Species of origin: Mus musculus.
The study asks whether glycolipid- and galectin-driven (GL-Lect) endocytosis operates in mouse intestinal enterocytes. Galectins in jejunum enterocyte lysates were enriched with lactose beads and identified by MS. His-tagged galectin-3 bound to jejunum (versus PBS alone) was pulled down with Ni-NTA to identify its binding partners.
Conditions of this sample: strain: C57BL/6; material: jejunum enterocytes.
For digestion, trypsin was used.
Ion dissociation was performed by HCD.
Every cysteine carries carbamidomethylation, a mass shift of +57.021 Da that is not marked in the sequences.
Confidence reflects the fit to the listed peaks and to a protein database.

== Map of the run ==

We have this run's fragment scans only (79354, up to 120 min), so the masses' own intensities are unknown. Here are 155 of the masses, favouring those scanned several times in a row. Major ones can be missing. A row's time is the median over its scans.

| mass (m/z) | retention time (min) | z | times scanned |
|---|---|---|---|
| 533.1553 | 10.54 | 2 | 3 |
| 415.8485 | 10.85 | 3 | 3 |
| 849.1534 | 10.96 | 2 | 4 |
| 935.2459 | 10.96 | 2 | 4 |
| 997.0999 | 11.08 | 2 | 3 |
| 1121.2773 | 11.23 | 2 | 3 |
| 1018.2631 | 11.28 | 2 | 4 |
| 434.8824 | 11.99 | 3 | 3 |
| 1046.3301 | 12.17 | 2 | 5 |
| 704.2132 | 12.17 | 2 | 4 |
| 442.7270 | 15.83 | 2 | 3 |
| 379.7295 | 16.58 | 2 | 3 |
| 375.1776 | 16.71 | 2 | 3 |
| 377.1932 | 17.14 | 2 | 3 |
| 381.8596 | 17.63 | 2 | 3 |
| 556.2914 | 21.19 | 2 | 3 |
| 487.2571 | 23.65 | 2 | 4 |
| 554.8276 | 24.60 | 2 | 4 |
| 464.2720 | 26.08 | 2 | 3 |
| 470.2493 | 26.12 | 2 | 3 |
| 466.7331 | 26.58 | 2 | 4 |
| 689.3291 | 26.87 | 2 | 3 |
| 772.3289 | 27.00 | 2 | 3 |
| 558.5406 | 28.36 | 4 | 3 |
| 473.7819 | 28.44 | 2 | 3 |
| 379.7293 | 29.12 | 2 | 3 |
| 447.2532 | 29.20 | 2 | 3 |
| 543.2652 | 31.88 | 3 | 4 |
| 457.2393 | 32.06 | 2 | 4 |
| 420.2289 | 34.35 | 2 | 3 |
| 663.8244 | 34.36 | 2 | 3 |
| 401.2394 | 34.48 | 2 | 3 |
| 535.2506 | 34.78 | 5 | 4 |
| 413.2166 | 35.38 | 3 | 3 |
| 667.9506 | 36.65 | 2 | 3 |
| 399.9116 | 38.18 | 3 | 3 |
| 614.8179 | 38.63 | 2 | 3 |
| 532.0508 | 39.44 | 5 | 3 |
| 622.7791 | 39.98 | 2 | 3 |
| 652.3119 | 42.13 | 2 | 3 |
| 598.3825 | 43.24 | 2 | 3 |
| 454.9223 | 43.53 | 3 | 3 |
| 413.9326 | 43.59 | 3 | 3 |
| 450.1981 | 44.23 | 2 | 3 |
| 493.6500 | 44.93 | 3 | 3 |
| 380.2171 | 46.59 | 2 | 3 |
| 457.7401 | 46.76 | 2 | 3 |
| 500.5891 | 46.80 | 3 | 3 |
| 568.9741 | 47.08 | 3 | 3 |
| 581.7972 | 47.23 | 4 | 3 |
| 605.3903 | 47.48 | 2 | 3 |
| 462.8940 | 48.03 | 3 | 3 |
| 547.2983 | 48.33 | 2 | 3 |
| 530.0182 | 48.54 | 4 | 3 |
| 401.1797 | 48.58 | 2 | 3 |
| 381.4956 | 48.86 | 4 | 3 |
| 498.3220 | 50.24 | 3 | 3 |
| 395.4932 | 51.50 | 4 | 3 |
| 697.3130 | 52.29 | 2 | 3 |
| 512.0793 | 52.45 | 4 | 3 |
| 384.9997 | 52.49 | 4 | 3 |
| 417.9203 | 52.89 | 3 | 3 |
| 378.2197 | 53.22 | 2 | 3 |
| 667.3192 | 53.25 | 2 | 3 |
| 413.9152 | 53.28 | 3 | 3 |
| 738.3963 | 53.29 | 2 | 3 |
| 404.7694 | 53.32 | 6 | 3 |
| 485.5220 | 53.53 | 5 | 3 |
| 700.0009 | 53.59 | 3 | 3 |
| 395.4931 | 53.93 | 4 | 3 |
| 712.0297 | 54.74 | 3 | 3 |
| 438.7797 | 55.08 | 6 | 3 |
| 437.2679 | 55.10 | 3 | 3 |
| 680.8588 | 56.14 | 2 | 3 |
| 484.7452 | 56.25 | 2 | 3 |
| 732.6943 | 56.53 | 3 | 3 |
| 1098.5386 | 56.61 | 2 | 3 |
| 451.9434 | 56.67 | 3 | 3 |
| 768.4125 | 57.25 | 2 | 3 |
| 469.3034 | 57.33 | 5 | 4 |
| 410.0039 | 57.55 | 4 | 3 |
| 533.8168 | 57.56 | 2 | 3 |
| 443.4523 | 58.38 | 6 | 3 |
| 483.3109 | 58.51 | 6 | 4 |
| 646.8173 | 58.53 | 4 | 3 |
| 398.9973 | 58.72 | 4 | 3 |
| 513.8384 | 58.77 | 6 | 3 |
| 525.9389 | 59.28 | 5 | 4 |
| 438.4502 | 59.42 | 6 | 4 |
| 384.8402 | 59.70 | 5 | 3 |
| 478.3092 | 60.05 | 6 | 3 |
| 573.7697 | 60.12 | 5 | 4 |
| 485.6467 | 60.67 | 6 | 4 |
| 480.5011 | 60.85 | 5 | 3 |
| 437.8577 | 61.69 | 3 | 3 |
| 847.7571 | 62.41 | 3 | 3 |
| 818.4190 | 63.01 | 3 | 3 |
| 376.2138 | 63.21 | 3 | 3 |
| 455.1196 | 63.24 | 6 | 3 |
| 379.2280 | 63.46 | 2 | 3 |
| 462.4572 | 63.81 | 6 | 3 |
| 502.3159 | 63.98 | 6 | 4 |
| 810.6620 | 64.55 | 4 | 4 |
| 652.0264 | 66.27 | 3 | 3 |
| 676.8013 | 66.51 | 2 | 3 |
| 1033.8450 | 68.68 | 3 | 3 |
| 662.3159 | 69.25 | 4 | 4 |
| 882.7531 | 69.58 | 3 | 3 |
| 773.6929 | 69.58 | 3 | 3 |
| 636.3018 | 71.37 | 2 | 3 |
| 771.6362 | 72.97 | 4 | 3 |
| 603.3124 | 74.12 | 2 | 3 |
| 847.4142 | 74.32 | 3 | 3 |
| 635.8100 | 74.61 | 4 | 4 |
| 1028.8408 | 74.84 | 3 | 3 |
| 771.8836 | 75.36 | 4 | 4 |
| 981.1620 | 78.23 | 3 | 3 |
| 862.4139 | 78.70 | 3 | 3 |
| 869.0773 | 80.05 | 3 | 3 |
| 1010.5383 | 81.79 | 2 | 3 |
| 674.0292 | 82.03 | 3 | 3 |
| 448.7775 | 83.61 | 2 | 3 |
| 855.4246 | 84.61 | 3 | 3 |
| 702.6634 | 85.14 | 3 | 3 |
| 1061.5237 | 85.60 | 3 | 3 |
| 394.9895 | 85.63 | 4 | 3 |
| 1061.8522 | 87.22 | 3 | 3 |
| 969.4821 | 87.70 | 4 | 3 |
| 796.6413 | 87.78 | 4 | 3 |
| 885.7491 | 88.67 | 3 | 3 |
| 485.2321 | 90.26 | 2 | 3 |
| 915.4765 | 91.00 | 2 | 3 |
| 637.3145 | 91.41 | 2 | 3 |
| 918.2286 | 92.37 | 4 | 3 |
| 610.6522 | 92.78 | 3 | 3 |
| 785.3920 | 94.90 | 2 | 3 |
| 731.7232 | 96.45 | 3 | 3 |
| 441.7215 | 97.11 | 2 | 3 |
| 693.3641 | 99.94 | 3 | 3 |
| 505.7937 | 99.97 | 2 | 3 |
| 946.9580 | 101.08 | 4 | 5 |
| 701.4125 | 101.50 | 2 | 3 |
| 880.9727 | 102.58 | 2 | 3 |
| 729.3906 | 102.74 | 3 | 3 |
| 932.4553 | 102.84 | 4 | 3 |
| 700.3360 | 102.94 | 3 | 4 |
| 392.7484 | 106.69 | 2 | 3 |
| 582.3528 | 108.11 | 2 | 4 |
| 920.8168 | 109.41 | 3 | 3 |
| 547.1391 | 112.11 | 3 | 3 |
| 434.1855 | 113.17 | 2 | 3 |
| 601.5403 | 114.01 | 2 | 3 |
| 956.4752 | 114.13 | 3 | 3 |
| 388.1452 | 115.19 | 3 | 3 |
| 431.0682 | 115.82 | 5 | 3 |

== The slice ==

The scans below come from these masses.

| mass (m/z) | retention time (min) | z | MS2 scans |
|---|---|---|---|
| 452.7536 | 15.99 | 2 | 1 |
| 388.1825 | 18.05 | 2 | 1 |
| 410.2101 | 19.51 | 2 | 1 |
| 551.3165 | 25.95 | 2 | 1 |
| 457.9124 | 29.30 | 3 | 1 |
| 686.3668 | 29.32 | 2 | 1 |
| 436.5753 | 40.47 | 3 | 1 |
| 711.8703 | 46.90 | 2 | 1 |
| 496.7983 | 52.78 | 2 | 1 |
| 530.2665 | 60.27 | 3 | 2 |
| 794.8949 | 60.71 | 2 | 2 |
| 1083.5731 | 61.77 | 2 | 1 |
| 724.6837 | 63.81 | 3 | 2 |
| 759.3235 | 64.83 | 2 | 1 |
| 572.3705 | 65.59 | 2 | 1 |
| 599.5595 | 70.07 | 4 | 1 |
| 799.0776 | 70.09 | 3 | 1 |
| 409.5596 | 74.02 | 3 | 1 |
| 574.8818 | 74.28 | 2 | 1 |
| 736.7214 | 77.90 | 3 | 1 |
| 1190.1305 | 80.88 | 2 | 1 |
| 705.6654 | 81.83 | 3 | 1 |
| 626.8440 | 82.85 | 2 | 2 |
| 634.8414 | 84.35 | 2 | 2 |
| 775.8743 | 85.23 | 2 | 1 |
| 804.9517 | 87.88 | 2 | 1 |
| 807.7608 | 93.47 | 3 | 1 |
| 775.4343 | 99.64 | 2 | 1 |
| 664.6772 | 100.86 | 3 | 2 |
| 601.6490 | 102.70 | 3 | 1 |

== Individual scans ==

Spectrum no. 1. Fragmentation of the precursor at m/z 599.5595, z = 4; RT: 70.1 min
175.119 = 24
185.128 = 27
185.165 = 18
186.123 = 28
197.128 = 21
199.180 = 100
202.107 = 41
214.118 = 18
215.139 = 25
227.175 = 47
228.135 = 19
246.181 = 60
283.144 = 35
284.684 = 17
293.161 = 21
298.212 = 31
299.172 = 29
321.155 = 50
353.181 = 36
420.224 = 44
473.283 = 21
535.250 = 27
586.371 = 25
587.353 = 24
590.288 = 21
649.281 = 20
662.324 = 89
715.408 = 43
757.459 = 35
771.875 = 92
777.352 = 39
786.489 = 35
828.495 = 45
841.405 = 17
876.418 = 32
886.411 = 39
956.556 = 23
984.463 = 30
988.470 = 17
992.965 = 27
Peak identities:
y2 +VK: 246.18
y7: 841.41
y8 +F: 988.47
y13 2+: 771.88
y15 2+ +ND: 886.41
y17 2+ +NV: 992.97
b2 +II: 227.18
b3 +A: 298.21
a2: 199.18
AIN internal: 299.17
Hits:
* IIAINVNDPEAEKFHDIDDVK (0.90)
Likely co-fragmented peptide: ELQLQEVALR (2+, m/z 599.84): y1 175.12, y5 587.35, y6 715.41, y7 828.50, y8 956.56

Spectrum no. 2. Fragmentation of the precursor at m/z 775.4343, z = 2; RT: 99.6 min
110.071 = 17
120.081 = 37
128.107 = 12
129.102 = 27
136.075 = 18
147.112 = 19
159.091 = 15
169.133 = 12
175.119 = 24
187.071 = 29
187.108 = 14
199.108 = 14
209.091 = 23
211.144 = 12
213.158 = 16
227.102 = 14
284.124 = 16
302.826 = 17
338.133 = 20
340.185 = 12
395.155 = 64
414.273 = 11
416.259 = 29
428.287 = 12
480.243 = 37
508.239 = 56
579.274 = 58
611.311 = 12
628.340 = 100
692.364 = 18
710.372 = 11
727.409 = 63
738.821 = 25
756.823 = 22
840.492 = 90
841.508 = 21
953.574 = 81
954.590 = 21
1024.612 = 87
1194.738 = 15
Peak identities:
y1 +R: 175.12
y3 +IQ: 416.26
y5 +PD: 628.34
y6 +V: 727.41
y7 +L: 840.49
y8 +L: 953.57
y9 +A: 1024.61
b2 +EP: 227.10
b7: 710.37
y5-NH3: 611.31
b2-H2O: 209.09
b3-H2O: 338.13
b4-H2O: 395.16
b5-H2O: 508.24
b6-H2O: 579.27
b7-H2O: 692.36
a2: 199.11
EG internal: 187.07
LV internal: 213.16
PEG internal: 284.12
Hits:
* EPEGLALLVPDIQR (0.99)

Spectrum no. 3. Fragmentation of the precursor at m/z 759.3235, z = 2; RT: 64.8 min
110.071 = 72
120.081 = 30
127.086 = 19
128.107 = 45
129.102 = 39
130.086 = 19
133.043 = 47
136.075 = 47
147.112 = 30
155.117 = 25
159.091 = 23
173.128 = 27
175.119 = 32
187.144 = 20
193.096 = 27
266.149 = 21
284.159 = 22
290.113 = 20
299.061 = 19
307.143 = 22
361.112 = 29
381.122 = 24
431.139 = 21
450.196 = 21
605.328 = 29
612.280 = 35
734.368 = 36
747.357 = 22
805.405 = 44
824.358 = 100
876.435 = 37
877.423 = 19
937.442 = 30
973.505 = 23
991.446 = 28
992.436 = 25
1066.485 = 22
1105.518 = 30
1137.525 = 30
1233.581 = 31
Peak identities:
y1 +K: 147.11
y2 +C: 307.14
y5 +TGF: 612.28
y7 +PD: 824.36
y8 +L: 937.44
y9 +E: 1066.49
y10 +A: 1137.53
b3 +GYC: 381.12
y1-H2O: 129.10
y1-NH3: 130.09
y2-NH3: 290.11
a2: 193.10
Imm-F: 120.08
Imm-C(cam): 133.04
Imm-Y: 136.08
Hits:
* GYCAELPDTGFCK (0.99)

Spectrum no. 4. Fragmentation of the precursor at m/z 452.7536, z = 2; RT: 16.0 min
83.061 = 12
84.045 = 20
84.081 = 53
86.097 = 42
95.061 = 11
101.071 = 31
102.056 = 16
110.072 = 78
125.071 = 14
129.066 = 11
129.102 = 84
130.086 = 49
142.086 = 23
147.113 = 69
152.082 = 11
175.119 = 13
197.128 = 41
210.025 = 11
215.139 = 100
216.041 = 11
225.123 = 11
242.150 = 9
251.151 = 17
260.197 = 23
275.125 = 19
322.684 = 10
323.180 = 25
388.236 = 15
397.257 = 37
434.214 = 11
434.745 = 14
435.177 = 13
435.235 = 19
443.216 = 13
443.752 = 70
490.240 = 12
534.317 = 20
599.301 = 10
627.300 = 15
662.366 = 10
Peak identities:
y1 +K: 147.11
y2 +L: 260.20
y3 +H: 397.26
y4 +H: 534.32
y5 +Q: 662.37
y6 2+ +I: 388.24
y1-H2O: 129.10
y1-NH3: 130.09
y5-NH3 2+: 323.18
b2-H2O: 225.12
b4-H2O: 490.24
b5-H2O: 627.30
a1: 102.06
a2: 215.14
prec-H2O 2+: 443.75
IQ internal: 242.15
HL internal: 251.15
HH internal: 275.13
Imm-E-H2O: 84.05
Imm-K-NH3: 84.08
Imm-L/I: 86.10
Imm-Q: 101.07
Imm-H: 110.07
Hits:
* EIQHHLK (0.95)

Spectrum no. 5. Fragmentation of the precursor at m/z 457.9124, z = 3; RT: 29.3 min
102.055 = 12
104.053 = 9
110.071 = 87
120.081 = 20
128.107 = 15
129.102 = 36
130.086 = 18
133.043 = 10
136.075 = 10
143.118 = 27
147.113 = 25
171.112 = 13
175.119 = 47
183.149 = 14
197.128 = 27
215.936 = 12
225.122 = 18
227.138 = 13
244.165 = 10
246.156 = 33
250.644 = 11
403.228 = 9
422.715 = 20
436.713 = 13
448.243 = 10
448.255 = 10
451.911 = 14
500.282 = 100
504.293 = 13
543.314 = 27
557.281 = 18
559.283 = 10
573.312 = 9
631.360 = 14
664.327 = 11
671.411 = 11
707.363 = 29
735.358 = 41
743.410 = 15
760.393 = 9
Peak identities:
y1 +K: 147.11
y6: 760.39
y1-H2O: 129.10
y1-NH3: 130.09
y7-NH3 2+: 436.71
y9-NH3 2+: 557.28
b2-NH3: 225.12
prec-H2O 3+: 451.91
Imm-E: 102.06
Hits:
* QLQLEAEEQRK (0.60)

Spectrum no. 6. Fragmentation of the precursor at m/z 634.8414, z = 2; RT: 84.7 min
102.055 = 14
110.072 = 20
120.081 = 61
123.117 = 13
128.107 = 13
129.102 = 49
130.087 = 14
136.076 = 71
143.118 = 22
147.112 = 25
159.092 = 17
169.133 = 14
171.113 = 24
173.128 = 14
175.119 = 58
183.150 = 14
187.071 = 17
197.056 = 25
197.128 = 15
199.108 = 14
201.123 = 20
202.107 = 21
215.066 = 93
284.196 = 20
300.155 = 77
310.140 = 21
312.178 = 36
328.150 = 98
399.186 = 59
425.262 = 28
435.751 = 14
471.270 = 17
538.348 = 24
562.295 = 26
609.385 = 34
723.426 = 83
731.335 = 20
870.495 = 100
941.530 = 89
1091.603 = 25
Peak identities:
y1 +R: 175.12
y2 +H: 312.18
y3 +I: 425.26
y4 +L: 538.35
y5 +A: 609.39
y6 +N: 723.43
y7 +F: 870.50
y7 2+: 435.75
y8 +A: 941.53
y8 2+: 471.27
b2 +[+42.0106]-DG: 215.07
b3 +L: 328.15
b4 +A: 399.19
b7 +FNA: 731.34
b2-H2O: 197.06
b3-H2O: 310.14
a2: 187.07
a3: 300.16
GL-CO internal: 143.12
GL internal: 171.11
Imm-H: 110.07
Imm-F: 120.08
Hits:
* [+42.0106]-DGLAFNALIHR (0.85)

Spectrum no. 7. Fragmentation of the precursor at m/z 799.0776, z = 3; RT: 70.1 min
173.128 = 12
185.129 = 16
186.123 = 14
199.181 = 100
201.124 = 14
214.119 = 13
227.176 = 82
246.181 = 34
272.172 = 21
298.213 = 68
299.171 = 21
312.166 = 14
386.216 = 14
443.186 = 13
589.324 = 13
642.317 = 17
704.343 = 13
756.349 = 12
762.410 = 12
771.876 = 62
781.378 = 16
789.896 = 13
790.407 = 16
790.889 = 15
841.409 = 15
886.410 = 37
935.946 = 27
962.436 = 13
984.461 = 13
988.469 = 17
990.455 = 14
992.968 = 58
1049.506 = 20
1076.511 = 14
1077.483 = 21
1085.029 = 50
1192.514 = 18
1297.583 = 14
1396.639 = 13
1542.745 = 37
The same neutral mass as scan 1, in a different charge state and at about the same time. Shared peaks include scan 1's b2, b3, y2, y7, y8, y13 2+, y15 2+ and y17 2+.
Peak identities:
y2 +VK: 246.18
y5 +IDD: 589.32
y6 +D: 704.34
y7 +H: 841.41
y8 +F: 988.47
y13: 1542.75
y13 2+: 771.88
y15 2+ +ND: 886.41
y16 2+ +V: 935.95
y17 2+ +N: 992.97
y18 2+ +I: 1049.51
y19 2+ +A: 1085.03
b2 +II: 227.18
b3 +A: 298.21
y17-NH3 2+: 984.46
y19-NH3 2+: 1076.51
a2: 199.18
IA internal: 185.13
NV-CO internal: 186.12
NV internal: 214.12
AIN internal: 299.17
NVND internal: 443.19
Hits:
* IIAINVNDPEAEKFHDIDDVK (0.99)

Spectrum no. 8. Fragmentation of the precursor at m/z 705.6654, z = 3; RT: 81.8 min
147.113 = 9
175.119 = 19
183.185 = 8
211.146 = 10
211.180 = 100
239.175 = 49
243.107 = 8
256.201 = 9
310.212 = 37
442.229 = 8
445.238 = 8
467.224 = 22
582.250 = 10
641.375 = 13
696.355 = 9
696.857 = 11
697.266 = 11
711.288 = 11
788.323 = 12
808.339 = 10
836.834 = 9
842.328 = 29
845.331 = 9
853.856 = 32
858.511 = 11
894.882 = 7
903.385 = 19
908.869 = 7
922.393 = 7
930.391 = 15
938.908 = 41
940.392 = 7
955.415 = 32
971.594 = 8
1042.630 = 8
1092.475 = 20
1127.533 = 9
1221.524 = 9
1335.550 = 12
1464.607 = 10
Peak identities:
y1 +R: 175.12
y3 +YE: 467.22
y4 +D: 582.25
y5 +E: 711.29
y6 +M: 842.33
y7 +L: 955.42
y8 +H: 1092.48
y9 +E: 1221.52
y10 +N: 1335.55
y11 +E: 1464.61
y13 2+ +NQ: 853.86
y14 2+ +V: 903.39
y15 2+ +A: 938.91
b2 +[+26.0157]-VL: 239.18
b3 +A: 310.21
y12-NH3 2+: 788.32
y14-NH3 2+: 894.88
y15-NH3 2+: 930.39
a2: 211.18
NQ internal: 243.11
Hits:
* [+26.0157]-VLAVNQENEHLMEDYER (0.85)

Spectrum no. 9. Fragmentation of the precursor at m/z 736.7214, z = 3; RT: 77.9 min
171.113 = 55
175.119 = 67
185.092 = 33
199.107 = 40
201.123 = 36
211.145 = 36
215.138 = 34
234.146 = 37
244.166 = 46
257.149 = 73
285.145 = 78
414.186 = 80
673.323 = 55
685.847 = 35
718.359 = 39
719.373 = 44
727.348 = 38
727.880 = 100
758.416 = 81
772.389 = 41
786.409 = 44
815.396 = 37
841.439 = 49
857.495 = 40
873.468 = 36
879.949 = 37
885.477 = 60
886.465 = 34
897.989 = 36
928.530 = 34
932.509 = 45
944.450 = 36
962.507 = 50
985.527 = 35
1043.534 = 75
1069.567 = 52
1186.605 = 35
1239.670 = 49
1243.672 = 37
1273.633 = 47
Peak identities:
y2 +SK: 234.15
y8: 932.51
y9 +H: 1069.57
y11 +AV: 1239.67
y15 2+: 841.44
y16 2+ +L: 897.99
y17 2+ +E: 962.51
b2 +[+42.0106]-IE: 285.15
b3 +E: 414.19
a2: 257.15
Hits:
* [+42.0106]-IEELNTQVAVHSEQIQISK (0.35)

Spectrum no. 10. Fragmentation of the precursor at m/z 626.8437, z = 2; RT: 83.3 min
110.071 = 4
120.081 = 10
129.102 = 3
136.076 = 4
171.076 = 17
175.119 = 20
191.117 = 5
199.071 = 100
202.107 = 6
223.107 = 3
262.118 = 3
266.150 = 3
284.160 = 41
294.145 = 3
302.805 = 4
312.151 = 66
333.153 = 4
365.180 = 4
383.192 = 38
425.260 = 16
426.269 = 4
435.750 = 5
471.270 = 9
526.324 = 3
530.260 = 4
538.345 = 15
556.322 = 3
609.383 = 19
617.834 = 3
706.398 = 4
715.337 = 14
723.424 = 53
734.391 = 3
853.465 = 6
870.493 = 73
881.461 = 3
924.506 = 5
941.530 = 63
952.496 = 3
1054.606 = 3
Compared with scan 6, the neutral mass is about 16.00 Da lighter. Recurring here: that scan's y3, y4, y5, y6, y7, y7 2+, y8 and y8 2+. Shifted by that mass: scan 6's b2 to 199.07, b3 to 312.15, b4 to 383.19, b7 to 715.34.
Peak identities:
y1 +R: 175.12
y3 +IH: 425.26
y4 +L: 538.35
y5 +A: 609.38
y6 +N: 723.42
y7 +F: 870.49
y7 2+: 435.75
y8 +A: 941.53
y8 2+: 471.27
y9 +L: 1054.61
y10 2+ +G: 556.32
b2 +[+26.0157]-DG: 199.07
b3 +L: 312.15
b4 +A: 383.19
b5 +F: 530.26
b7 +NA: 715.34
y6-NH3: 706.40
y7-NH3: 853.47
y8-NH3: 924.51
b3-H2O: 294.15
b4-H2O: 365.18
a2: 171.08
a3: 284.16
prec-H2O 2+: 617.83
FN internal: 262.12
AFN internal: 333.15
Imm-H: 110.07
Imm-F: 120.08
Hits:
* [+26.0157]-DGLAFNALIHR (0.90)

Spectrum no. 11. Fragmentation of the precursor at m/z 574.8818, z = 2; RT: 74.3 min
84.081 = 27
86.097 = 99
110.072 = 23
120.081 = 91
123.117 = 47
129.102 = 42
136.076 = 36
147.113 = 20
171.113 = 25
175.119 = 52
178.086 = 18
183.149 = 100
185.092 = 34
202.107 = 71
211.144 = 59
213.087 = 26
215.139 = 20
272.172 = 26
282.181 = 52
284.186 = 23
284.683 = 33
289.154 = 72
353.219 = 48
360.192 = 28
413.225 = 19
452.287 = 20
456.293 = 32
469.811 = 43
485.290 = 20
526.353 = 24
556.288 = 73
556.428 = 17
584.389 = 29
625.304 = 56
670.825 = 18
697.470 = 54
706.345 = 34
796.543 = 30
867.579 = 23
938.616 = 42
Peak identities:
y1 +R: 175.12
y4 +PLA: 456.29
y5 +K: 584.39
y6 +I: 697.47
y7 +V: 796.54
y8 +A: 867.58
y9 +A: 938.62
y9 2+: 469.81
y10 2+ +L: 526.35
b2 +PL: 211.14
b3 +A: 282.18
b4 +A: 353.22
b5 +V: 452.29
y5-NH3 2+: 284.19
a2: 183.15
AV internal: 171.11
Imm-K-NH3: 84.08
Imm-L/I: 86.10
Hits:
* PLAAVIKPLAR (0.99)

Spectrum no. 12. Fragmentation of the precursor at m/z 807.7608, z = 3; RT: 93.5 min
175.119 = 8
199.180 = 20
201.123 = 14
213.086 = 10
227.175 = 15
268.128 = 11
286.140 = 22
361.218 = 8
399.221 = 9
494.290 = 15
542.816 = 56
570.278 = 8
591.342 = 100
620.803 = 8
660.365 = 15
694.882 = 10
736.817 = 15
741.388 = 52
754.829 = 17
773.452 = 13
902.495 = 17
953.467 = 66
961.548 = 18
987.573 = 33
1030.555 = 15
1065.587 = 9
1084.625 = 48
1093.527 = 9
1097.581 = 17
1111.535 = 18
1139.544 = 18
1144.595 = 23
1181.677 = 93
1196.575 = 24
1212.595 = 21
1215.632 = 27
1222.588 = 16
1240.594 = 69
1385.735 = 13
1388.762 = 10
Peak identities: none
Hits: not identified

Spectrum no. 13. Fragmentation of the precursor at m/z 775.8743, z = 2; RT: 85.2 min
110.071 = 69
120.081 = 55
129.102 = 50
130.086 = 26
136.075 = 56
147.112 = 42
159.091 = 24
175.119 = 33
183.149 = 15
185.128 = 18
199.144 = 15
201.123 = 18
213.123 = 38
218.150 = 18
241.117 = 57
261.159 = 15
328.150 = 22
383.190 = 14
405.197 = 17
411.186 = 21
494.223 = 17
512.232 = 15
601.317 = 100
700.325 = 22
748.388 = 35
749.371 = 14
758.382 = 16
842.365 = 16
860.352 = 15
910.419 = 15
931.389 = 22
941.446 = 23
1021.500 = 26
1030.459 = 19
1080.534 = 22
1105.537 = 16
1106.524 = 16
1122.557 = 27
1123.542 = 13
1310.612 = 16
Peak identities:
y1 +K: 147.11
y3 +EE: 405.20
y5 +PV: 601.32
y6 +F: 748.39
y8 +CL: 1021.50
y9 +T: 1122.56
b2 +[+26.0157]-VD: 241.12
b3 +S: 328.15
y1-H2O: 129.10
y1-NH3: 130.09
b4-H2O: 411.19
b5-H2O: 512.23
a2: 213.12
LF internal: 261.16
Imm-F: 120.08
Hits:
* [+26.0157]-VDSTTCLFPVEEK (0.80)

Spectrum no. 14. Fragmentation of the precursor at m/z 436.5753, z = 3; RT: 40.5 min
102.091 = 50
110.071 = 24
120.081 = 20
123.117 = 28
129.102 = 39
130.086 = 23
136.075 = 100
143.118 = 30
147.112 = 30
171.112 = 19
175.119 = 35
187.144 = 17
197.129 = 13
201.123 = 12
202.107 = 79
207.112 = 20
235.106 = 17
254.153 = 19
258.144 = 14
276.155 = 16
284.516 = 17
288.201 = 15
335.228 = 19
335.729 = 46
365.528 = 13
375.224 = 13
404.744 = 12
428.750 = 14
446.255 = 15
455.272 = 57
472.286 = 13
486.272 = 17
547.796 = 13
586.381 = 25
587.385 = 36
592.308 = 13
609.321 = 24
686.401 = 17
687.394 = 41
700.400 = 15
Peak identities:
y1 +K: 147.11
y2 +E: 276.16
y3 +V: 375.22
y4 +A: 446.26
y5 +Y: 609.32
b4: 455.27
y1-H2O: 129.10
y1-NH3: 130.09
y2-H2O: 258.14
Imm-F: 120.08
Imm-Y: 136.08
Hits:
* LRGQPFYAVEK (0.99)

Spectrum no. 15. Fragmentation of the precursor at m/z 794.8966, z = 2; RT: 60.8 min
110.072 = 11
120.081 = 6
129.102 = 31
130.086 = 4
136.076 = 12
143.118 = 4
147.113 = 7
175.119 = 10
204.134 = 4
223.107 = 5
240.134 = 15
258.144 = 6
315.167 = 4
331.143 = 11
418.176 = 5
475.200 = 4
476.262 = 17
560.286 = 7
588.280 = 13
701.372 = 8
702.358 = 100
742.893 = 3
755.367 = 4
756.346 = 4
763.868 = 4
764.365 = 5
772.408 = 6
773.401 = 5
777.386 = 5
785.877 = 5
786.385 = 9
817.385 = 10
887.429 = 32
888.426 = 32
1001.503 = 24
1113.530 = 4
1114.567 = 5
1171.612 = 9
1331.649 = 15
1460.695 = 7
Peak identities:
y1 +R: 175.12
y4 +GPF: 476.26
y6 +PE: 702.36
y7 +D: 817.39
y8 +A: 888.43
y9 +L: 1001.50
y10 +I: 1114.57
y11 +G: 1171.61
y12 +C: 1331.65
y13 +E: 1460.70
b2 +KE: 258.14
b3 +C: 418.18
b4 +G: 475.20
b5 +I: 588.28
b6 +L: 701.37
b7 +A: 772.41
b8 +D: 887.43
b10 +PE: 1113.53
b2-H2O: 240.13
b7-NH3: 755.37
a5: 560.29
prec-H2O 2+: 785.88
prec-NH3 2+: 786.39
CGI internal: 331.14
Imm-F: 120.08
Hits:
* KECGILADPEGPFR (0.99)

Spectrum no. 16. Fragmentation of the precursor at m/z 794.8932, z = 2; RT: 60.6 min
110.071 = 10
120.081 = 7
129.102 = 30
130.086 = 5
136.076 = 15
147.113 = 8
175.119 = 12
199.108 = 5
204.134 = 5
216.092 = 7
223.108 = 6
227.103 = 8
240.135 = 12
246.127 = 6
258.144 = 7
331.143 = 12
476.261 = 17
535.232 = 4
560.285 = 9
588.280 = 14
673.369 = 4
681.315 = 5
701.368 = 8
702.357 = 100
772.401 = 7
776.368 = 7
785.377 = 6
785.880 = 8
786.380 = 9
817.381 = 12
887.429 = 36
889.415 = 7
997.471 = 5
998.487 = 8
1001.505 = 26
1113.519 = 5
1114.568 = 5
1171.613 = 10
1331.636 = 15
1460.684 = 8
Same precursor as scan 15 and at about the same time. The peaks in common include that scan's y1, y4, y6, y7, y9, y11, y12 and y13.
Peak identities:
y1 +R: 175.12
y4 +GPF: 476.26
y6 +PE: 702.36
y7 +D: 817.38
y9 +LA: 1001.51
y11 +GI: 1171.61
y12 +C: 1331.64
y13 +E: 1460.68
b2 +KE: 258.14
b5 +CGI: 588.28
b6 +L: 701.37
b7 +A: 772.40
b8 +D: 887.43
b10 +PE: 1113.52
b2-H2O: 240.14
a5: 560.29
a6: 673.37
prec-H2O 2+: 785.88
prec-NH3 2+: 786.38
PE-CO internal: 199.11
PE internal: 227.10
CGI internal: 331.14
Imm-F: 120.08
Hits:
* KECGILADPEGPFR (0.99)

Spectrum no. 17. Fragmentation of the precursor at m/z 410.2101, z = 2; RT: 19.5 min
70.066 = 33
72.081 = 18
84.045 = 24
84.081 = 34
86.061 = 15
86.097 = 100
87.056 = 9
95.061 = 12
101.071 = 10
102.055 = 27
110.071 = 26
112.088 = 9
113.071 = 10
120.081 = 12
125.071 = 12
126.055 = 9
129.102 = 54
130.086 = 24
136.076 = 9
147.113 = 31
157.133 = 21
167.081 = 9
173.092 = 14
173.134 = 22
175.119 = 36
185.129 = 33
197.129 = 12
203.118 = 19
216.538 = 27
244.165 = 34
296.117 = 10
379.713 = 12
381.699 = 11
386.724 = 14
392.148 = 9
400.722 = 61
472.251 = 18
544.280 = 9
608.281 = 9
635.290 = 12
Peak identities:
y1 +R: 175.12
y6: 635.29
b2 +LA: 185.13
a2: 157.13
Imm-L/I: 86.10
Imm-R-NH3: 112.09
Hits:
* LATGAACR (0.80)

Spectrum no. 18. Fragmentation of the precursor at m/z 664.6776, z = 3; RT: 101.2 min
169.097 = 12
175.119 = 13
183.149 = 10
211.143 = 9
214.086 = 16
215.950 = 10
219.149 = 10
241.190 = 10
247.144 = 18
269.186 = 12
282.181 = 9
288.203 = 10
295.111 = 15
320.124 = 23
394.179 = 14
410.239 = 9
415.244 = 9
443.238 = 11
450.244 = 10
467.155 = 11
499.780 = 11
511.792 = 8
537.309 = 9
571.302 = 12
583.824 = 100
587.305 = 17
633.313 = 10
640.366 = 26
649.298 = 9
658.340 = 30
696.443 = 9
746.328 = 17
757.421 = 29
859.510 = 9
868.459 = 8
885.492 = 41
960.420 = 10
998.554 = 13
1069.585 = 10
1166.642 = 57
Peak identities:
y1 +R: 175.12
y3 +FQ: 450.24
y4 +H: 587.31
y5 +A: 658.34
y7 2+ +QV: 443.24
y8 +L: 998.55
y8 2+: 499.78
y9 +A: 1069.59
y10 +P: 1166.64
y10 2+: 583.82
y11 2+ +I: 640.37
b3 +GDF: 320.12
b4 +M[+15.9949]: 467.16
b6-CH4SO: 649.30
PA internal: 169.10
IP-CO internal: 183.15
IP internal: 211.14
FV-CO internal: 219.15
FV internal: 247.14
IPA internal: 282.18
FM[+15.9949] internal: 295.11
M[+15.9949]FV internal: 394.18
PALQ internal: 410.24
Hits:
* GDFM[+15.9949]FVIPALQVAHFQR (0.99)

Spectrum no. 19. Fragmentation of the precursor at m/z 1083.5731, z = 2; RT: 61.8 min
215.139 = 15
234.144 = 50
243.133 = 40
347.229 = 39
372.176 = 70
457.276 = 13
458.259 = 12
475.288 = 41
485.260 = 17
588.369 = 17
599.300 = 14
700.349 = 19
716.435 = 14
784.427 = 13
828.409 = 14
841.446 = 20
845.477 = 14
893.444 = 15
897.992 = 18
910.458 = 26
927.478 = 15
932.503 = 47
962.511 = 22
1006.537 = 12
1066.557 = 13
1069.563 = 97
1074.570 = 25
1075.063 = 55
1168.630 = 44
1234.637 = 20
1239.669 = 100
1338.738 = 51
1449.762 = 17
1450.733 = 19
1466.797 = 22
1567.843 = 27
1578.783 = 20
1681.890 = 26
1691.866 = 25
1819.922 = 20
Peak identities:
y2 +SK: 234.14
y3 +I: 347.23
y4 +Q: 475.29
y5 +I: 588.37
y6 +Q: 716.44
y7 +E: 845.48
y8 +S: 932.50
y9 +H: 1069.56
y10 +V: 1168.63
y11 +A: 1239.67
y12 +V: 1338.74
y13 +Q: 1466.80
y14 +T: 1567.84
y14 2+: 784.43
y15 +N: 1681.89
y15 2+: 841.45
y16 2+ +L: 897.99
y17 2+ +E: 962.51
b2 +IE: 243.13
b3 +E: 372.18
b4 +L: 485.26
b5 +N: 599.30
b6 +T: 700.35
b7 +Q: 828.41
b8 +V: 927.48
b11 +AVH: 1234.64
b14 +SEQ: 1578.78
b15 +I: 1691.87
b16 +Q: 1819.92
b16 2+: 910.46
y4-H2O: 457.28
y4-NH3: 458.26
y13-NH3: 1449.76
a2: 215.14
prec-H2O 2+: 1074.57
prec-NH3 2+: 1075.06
Hits:
* IEELNTQVAVHSEQIQISK (0.99)

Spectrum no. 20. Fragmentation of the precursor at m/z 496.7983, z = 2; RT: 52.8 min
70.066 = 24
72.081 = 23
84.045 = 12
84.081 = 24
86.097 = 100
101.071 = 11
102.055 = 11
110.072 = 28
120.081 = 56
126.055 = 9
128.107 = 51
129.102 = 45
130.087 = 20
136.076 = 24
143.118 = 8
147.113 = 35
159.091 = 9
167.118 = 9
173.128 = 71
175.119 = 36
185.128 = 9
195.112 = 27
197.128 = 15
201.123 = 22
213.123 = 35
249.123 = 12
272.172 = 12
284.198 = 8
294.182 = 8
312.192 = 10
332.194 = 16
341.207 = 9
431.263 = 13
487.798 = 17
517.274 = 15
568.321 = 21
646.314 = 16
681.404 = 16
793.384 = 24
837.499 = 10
Peak identities:
y1 +K: 147.11
y3 +GQ: 332.19
y4 +V: 431.26
y5 +H: 568.32
y6 +L: 681.40
y6 2+: 341.21
y8 +GV: 837.50
b2 +[+42.0106]-LG: 213.12
b3 +V: 312.19
y1-H2O: 129.10
y1-NH3: 130.09
b2-H2O: 195.11
b3-H2O: 294.18
a1: 128.11
a2: 185.13
a3: 284.20
prec-H2O 2+: 487.80
Imm-V: 72.08
Imm-Q-NH3: 84.05
Imm-K-NH3: 84.08
Imm-L/I: 86.10
Imm-Q: 101.07
Imm-H: 110.07
Hits:
* [+42.0106]-LGVLHVGQK (0.85)

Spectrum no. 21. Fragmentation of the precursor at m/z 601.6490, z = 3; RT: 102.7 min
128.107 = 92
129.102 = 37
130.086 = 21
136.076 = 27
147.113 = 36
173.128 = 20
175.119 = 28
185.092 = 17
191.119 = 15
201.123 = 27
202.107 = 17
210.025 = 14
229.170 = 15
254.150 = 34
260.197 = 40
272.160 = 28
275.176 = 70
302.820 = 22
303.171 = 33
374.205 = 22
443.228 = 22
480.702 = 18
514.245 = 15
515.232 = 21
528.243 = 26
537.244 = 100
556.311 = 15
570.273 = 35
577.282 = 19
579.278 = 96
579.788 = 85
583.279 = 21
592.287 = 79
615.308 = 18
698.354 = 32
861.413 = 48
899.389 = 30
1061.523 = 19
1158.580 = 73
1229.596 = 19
Peak identities:
y1 +K: 147.11
y2 +I: 260.20
y6: 698.35
y7 +Y: 861.41
y9 +SI: 1061.52
y10 +P: 1158.58
y10 2+: 579.79
y11 +A: 1229.60
y11 2+: 615.31
b2 +[+42.0106]-IF: 303.17
b3 +A: 374.21
y1-H2O: 129.10
y1-NH3: 130.09
b4-H2O: 443.23
b5-H2O: 556.31
a1: 128.11
a2: 275.18
SI-CO internal: 173.13
PS internal: 185.09
SI internal: 201.12
ASI-H2O internal: 254.15
ASI internal: 272.16
Imm-Y: 136.08
Hits:
* [+42.0106]-IFASIAPSIYGHEDIK (0.85)

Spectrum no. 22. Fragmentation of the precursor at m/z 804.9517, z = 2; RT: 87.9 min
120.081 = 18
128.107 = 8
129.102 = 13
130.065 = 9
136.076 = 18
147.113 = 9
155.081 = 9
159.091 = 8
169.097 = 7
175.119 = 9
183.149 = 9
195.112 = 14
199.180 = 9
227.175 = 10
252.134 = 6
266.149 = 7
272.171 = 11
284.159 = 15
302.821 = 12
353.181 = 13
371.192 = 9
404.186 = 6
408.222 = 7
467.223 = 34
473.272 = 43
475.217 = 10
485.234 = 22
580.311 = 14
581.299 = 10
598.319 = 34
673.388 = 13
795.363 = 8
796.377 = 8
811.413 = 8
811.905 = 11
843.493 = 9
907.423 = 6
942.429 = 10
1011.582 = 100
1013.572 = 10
Peak identities:
y1 +K: 147.11
y5: 473.27
y7 +SL: 673.39
y9 +GI: 843.49
y11 +PA: 1011.58
b3 +[+42.0106]-LGA: 284.16
b4 +S: 371.19
b5 +N: 485.23
b6 +L: 598.32
y1-H2O: 129.10
b2-H2O: 195.11
b3-H2O: 266.15
b4-H2O: 353.18
b5-H2O: 467.22
b6-H2O: 580.31
a1: 128.11
PA internal: 169.10
Hits:
* [+42.0106]-LGASNLPAGISLPASAK (0.65)

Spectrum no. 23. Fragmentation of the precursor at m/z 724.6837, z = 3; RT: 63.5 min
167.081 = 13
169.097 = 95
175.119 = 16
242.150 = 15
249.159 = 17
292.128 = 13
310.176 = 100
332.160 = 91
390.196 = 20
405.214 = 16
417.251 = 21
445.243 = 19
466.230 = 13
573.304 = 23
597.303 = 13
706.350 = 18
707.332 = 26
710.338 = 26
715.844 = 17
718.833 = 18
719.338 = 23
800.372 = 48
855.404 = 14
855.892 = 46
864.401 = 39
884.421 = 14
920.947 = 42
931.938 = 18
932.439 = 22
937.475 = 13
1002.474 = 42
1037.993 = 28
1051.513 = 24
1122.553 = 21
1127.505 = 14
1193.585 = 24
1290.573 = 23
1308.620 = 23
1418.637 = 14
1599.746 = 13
Peak identities:
y2 +YK: 310.18
y5 +RED: 710.34
y7 +NL: 937.48
y8 +N: 1051.51
y9 +A: 1122.55
y10 +A: 1193.59
y10 2+: 597.30
y11 +D: 1308.62
y12 2+ +Q: 718.83
y13 +Y: 1599.75
y13 2+: 800.37
y14 2+ +Q: 864.40
y15 2+ +L: 920.95
y16 2+ +Y: 1002.47
y17 2+ +A: 1037.99
b2 +PA: 169.10
b3 +Y: 332.16
b4 +L: 445.24
b5 +Q: 573.30
b16 2+: 931.94
y14-H2O 2+: 855.40
y14-NH3 2+: 855.89
b6-NH3: 719.34
a4: 417.25
LQ internal: 242.15
QY internal: 292.13
YLQ internal: 405.21
b16 2+ M+1: 932.44
Hits:
* PAYLQYQDAANNLREDYK (0.99)

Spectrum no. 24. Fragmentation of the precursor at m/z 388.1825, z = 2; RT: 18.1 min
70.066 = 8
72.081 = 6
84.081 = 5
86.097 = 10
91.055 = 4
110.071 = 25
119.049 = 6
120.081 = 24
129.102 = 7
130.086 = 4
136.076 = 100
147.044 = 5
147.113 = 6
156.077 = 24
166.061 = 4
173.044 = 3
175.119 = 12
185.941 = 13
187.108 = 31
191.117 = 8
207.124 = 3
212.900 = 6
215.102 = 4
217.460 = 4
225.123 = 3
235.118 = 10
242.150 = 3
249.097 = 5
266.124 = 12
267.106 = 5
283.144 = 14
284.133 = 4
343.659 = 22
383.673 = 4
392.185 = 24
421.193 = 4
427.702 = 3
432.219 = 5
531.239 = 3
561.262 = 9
Peak identities:
y1 +R: 175.12
y4 +AAD: 432.22
y5 +E: 561.26
b2 +DV: 215.10
a2: 187.11
Imm-V: 72.08
Hits:
* DVEAADR (0.90)

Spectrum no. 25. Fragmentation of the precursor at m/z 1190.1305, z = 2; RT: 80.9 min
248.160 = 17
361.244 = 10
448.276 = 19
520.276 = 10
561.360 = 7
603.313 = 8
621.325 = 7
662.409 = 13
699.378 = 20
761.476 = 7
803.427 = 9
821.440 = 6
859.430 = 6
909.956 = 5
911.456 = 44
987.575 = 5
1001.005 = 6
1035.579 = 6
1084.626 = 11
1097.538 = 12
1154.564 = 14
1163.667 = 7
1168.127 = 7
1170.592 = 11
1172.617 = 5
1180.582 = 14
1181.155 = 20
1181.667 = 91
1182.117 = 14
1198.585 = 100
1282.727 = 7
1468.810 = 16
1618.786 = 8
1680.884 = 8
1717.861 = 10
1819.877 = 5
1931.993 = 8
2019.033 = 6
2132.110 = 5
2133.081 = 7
Peak identities:
y2 +TK: 248.16
y3 +L: 361.24
y4 +S: 448.28
y5 +L: 561.36
y6 +T: 662.41
y7 +V: 761.48
y9 +PE: 987.58
y10 +P: 1084.63
y11 +P: 1181.67
y12 +T: 1282.73
y13 +W: 1468.81
y15 +PD: 1680.88
b6: 699.38
b8 +PD: 911.46
b9 +W: 1097.54
b10 +T: 1198.59
b14: 1618.79
b15 +V: 1717.86
b15 2+: 859.43
b16 2+ +T: 909.96
b17 +L: 1931.99
b18 +S: 2019.03
b19 +L: 2132.11
y11-H2O: 1163.67
b10-H2O: 1180.58
b18-H2O 2+: 1001.01
a10: 1170.59
PPPEV internal: 520.28
PPPEVT internal: 621.33
Hits:
* VREVSQPDWTPPPEVTLSLTK (0.99)

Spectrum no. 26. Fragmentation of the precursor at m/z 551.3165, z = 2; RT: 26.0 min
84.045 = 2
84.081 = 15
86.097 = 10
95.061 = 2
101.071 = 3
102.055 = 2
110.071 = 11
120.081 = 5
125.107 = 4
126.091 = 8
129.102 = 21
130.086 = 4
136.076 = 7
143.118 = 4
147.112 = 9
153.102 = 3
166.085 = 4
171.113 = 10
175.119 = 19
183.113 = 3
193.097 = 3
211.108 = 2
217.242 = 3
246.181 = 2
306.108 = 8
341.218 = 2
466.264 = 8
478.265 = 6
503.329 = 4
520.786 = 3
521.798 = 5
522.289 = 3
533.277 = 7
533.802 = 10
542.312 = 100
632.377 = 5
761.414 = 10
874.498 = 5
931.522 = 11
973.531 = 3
Peak identities:
y1 +R: 175.12
y4 +SLK: 503.33
y5 +E: 632.38
y6 +E: 761.41
y7 +I: 874.50
y8 +G: 931.52
y8 2+: 466.26
b1 +[+42.0106]-K: 171.11
b3 +GI: 341.22
b2-NH3: 211.11
a1: 143.12
prec-H2O 2+: 542.31
Imm-E-H2O: 84.05
Imm-K-NH3: 84.08
Imm-L/I: 86.10
Imm-E: 102.06
Hits:
* [+42.0106]-KGIEESLKR (0.90)

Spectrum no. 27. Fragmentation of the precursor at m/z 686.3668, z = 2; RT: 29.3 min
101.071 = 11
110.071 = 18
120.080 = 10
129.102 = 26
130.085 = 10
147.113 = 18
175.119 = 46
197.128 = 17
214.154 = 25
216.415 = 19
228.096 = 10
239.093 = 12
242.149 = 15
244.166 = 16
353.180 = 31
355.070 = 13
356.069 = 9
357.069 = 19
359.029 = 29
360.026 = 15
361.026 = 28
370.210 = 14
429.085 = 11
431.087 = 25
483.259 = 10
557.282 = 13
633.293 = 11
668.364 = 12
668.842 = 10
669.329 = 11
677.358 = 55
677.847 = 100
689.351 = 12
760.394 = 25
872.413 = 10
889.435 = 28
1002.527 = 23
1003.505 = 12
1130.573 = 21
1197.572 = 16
Peak identities:
y1 +K: 147.11
y5: 689.35
y6 +A: 760.39
y7 +E: 889.44
y8 +L: 1002.53
y9 +Q: 1130.57
b2 +QL: 242.15
b3 +Q: 370.21
y1-H2O: 129.10
y1-NH3: 130.09
y7-NH3: 872.41
y9-NH3 2+: 557.28
b3-NH3: 353.18
a1: 101.07
a2: 214.15
prec-H2O 2+: 677.36
prec-NH3 2+: 677.85
Hits:
* QLQLEAEEQRK (0.99)

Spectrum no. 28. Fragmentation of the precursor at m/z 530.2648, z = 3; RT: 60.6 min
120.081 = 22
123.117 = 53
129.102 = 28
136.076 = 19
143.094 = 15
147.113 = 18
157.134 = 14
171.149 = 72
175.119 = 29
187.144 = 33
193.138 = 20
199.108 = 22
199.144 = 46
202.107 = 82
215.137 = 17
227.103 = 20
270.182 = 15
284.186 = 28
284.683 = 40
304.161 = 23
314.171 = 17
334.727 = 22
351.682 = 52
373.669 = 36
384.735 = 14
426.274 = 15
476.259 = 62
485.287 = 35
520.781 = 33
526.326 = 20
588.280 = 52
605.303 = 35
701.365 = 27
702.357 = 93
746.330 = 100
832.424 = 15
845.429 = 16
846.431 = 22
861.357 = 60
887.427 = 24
The same neutral mass as scan 16, in a different charge state and at about the same time. Recurring here: that scan's b5, b6, b8, y1, y4 and y6.
Peak identities:
y1 +R: 175.12
y4 +GPF: 476.26
y5 +E: 605.30
y6 +P: 702.36
y6 2+: 351.68
b5: 588.28
b6 +L: 701.37
b8 +AD: 887.43
Imm-F: 120.08
Hits:
* KECGILADPEGPFR (0.90)

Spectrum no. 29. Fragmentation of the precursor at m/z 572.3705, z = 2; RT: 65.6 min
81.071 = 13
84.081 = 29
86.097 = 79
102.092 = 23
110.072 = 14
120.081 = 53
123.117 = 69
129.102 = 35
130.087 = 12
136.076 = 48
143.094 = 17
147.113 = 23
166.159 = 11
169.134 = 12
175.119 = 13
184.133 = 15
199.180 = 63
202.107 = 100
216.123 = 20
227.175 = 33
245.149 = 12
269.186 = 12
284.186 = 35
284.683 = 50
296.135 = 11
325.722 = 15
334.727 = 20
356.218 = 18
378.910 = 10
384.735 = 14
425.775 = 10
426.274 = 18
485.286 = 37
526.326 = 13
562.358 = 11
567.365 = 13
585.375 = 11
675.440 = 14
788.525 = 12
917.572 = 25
Peak identities:
y1 +K: 147.11
y5: 562.36
y6 +I: 675.44
y7 +I: 788.53
y8 +E: 917.57
b2 +IL: 227.18
b3 +E: 356.22
y1-H2O: 129.10
y1-NH3: 130.09
a2: 199.18
Imm-K-NH3: 84.08
Imm-L/I: 86.10
Hits:
* ILEIISSLKK (0.99)

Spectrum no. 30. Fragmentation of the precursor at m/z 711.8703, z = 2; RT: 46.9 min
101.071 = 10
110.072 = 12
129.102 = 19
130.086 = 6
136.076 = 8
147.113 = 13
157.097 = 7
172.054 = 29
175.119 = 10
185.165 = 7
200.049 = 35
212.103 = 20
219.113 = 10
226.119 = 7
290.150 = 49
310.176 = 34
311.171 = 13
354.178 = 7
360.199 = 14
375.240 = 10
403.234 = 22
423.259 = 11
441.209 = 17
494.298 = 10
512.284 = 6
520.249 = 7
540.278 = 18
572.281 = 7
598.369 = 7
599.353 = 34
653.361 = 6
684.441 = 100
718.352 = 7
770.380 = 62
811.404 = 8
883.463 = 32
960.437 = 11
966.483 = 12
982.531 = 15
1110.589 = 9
Peak identities:
y1 +R: 175.12
y3 +GQ: 360.20
y5 +PD: 572.28
y7 +PT: 770.38
y8 +L: 883.46
y9 +V: 982.53
y10 +Q: 1110.59
b4: 441.21
b5 +V: 540.28
b6 +L: 653.36
a2: 157.10
a5: 512.28
PQQ internal: 354.18
Imm-Q: 101.07
Hits:
* SPQQVLPTPDGQR (0.99)

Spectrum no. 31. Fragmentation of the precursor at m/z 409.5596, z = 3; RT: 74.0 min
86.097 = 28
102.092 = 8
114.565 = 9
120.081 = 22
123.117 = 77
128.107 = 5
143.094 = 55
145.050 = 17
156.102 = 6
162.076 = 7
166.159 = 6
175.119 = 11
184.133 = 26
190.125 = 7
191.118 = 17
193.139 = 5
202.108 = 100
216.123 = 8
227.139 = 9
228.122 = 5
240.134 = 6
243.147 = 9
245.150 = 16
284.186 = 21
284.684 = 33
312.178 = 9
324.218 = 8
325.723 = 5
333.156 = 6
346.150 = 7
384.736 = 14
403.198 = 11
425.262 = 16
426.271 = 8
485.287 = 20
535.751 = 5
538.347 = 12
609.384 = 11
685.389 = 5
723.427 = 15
Against scan 10, the neutral mass is about 26.02 Da lighter. Shared peaks include scan 10's y1, y3, y4, y5 and y6.
Peak identities:
y1 +R: 175.12
y2 +H: 312.18
y3 +I: 425.26
y4 +L: 538.35
y5 +A: 609.38
y6 +N: 723.43
Imm-L/I: 86.10
Imm-F: 120.08
Hits:
* DGLAFNALIHR (0.99)

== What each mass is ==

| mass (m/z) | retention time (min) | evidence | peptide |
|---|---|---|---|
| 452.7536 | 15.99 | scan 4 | EIQHHLK |
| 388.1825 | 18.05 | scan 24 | DVEAADR |
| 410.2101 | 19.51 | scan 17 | LATGAACR (uncertain) |
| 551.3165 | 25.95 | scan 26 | [+42.0106]-KGIEESLKR |
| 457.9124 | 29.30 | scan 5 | QLQLEAEEQRK (uncertain) |
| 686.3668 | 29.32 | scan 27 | QLQLEAEEQRK |
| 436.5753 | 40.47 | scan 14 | LRGQPFYAVEK |
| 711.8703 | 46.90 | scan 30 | SPQQVLPTPDGQR |
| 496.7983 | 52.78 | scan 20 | [+42.0106]-LGVLHVGQK |
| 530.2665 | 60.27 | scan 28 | KECGILADPEGPFR |
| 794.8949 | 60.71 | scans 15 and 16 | KECGILADPEGPFR |
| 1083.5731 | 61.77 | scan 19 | IEELNTQVAVHSEQIQISK |
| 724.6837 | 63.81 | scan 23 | PAYLQYQDAANNLREDYK |
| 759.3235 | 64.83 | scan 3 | GYCAELPDTGFCK |
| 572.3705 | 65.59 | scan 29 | ILEIISSLKK |
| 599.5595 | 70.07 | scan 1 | IIAINVNDPEAEKFHDIDDVK |
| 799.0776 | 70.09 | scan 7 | IIAINVNDPEAEKFHDIDDVK |
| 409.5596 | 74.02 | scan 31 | DGLAFNALIHR |
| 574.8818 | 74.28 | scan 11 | PLAAVIKPLAR |
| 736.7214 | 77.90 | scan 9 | [+42.0106]-IEELNTQVAVHSEQIQISK (only a guess) |
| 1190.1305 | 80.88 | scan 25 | VREVSQPDWTPPPEVTLSLTK |
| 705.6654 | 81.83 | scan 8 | [+26.0157]-VLAVNQENEHLMEDYER |
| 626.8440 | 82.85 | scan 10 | [+26.0157]-DGLAFNALIHR |
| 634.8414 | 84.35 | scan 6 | [+42.0106]-DGLAFNALIHR |
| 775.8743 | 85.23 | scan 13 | [+26.0157]-VDSTTCLFPVEEK (uncertain) |
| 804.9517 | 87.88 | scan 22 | [+42.0106]-LGASNLPAGISLPASAK (uncertain) |
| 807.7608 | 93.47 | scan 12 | unknown |
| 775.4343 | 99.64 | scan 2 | EPEGLALLVPDIQR |
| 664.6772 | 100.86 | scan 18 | GDFM[+15.9949]FVIPALQVAHFQR |
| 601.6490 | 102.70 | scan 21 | [+42.0106]-IFASIAPSIYGHEDIK |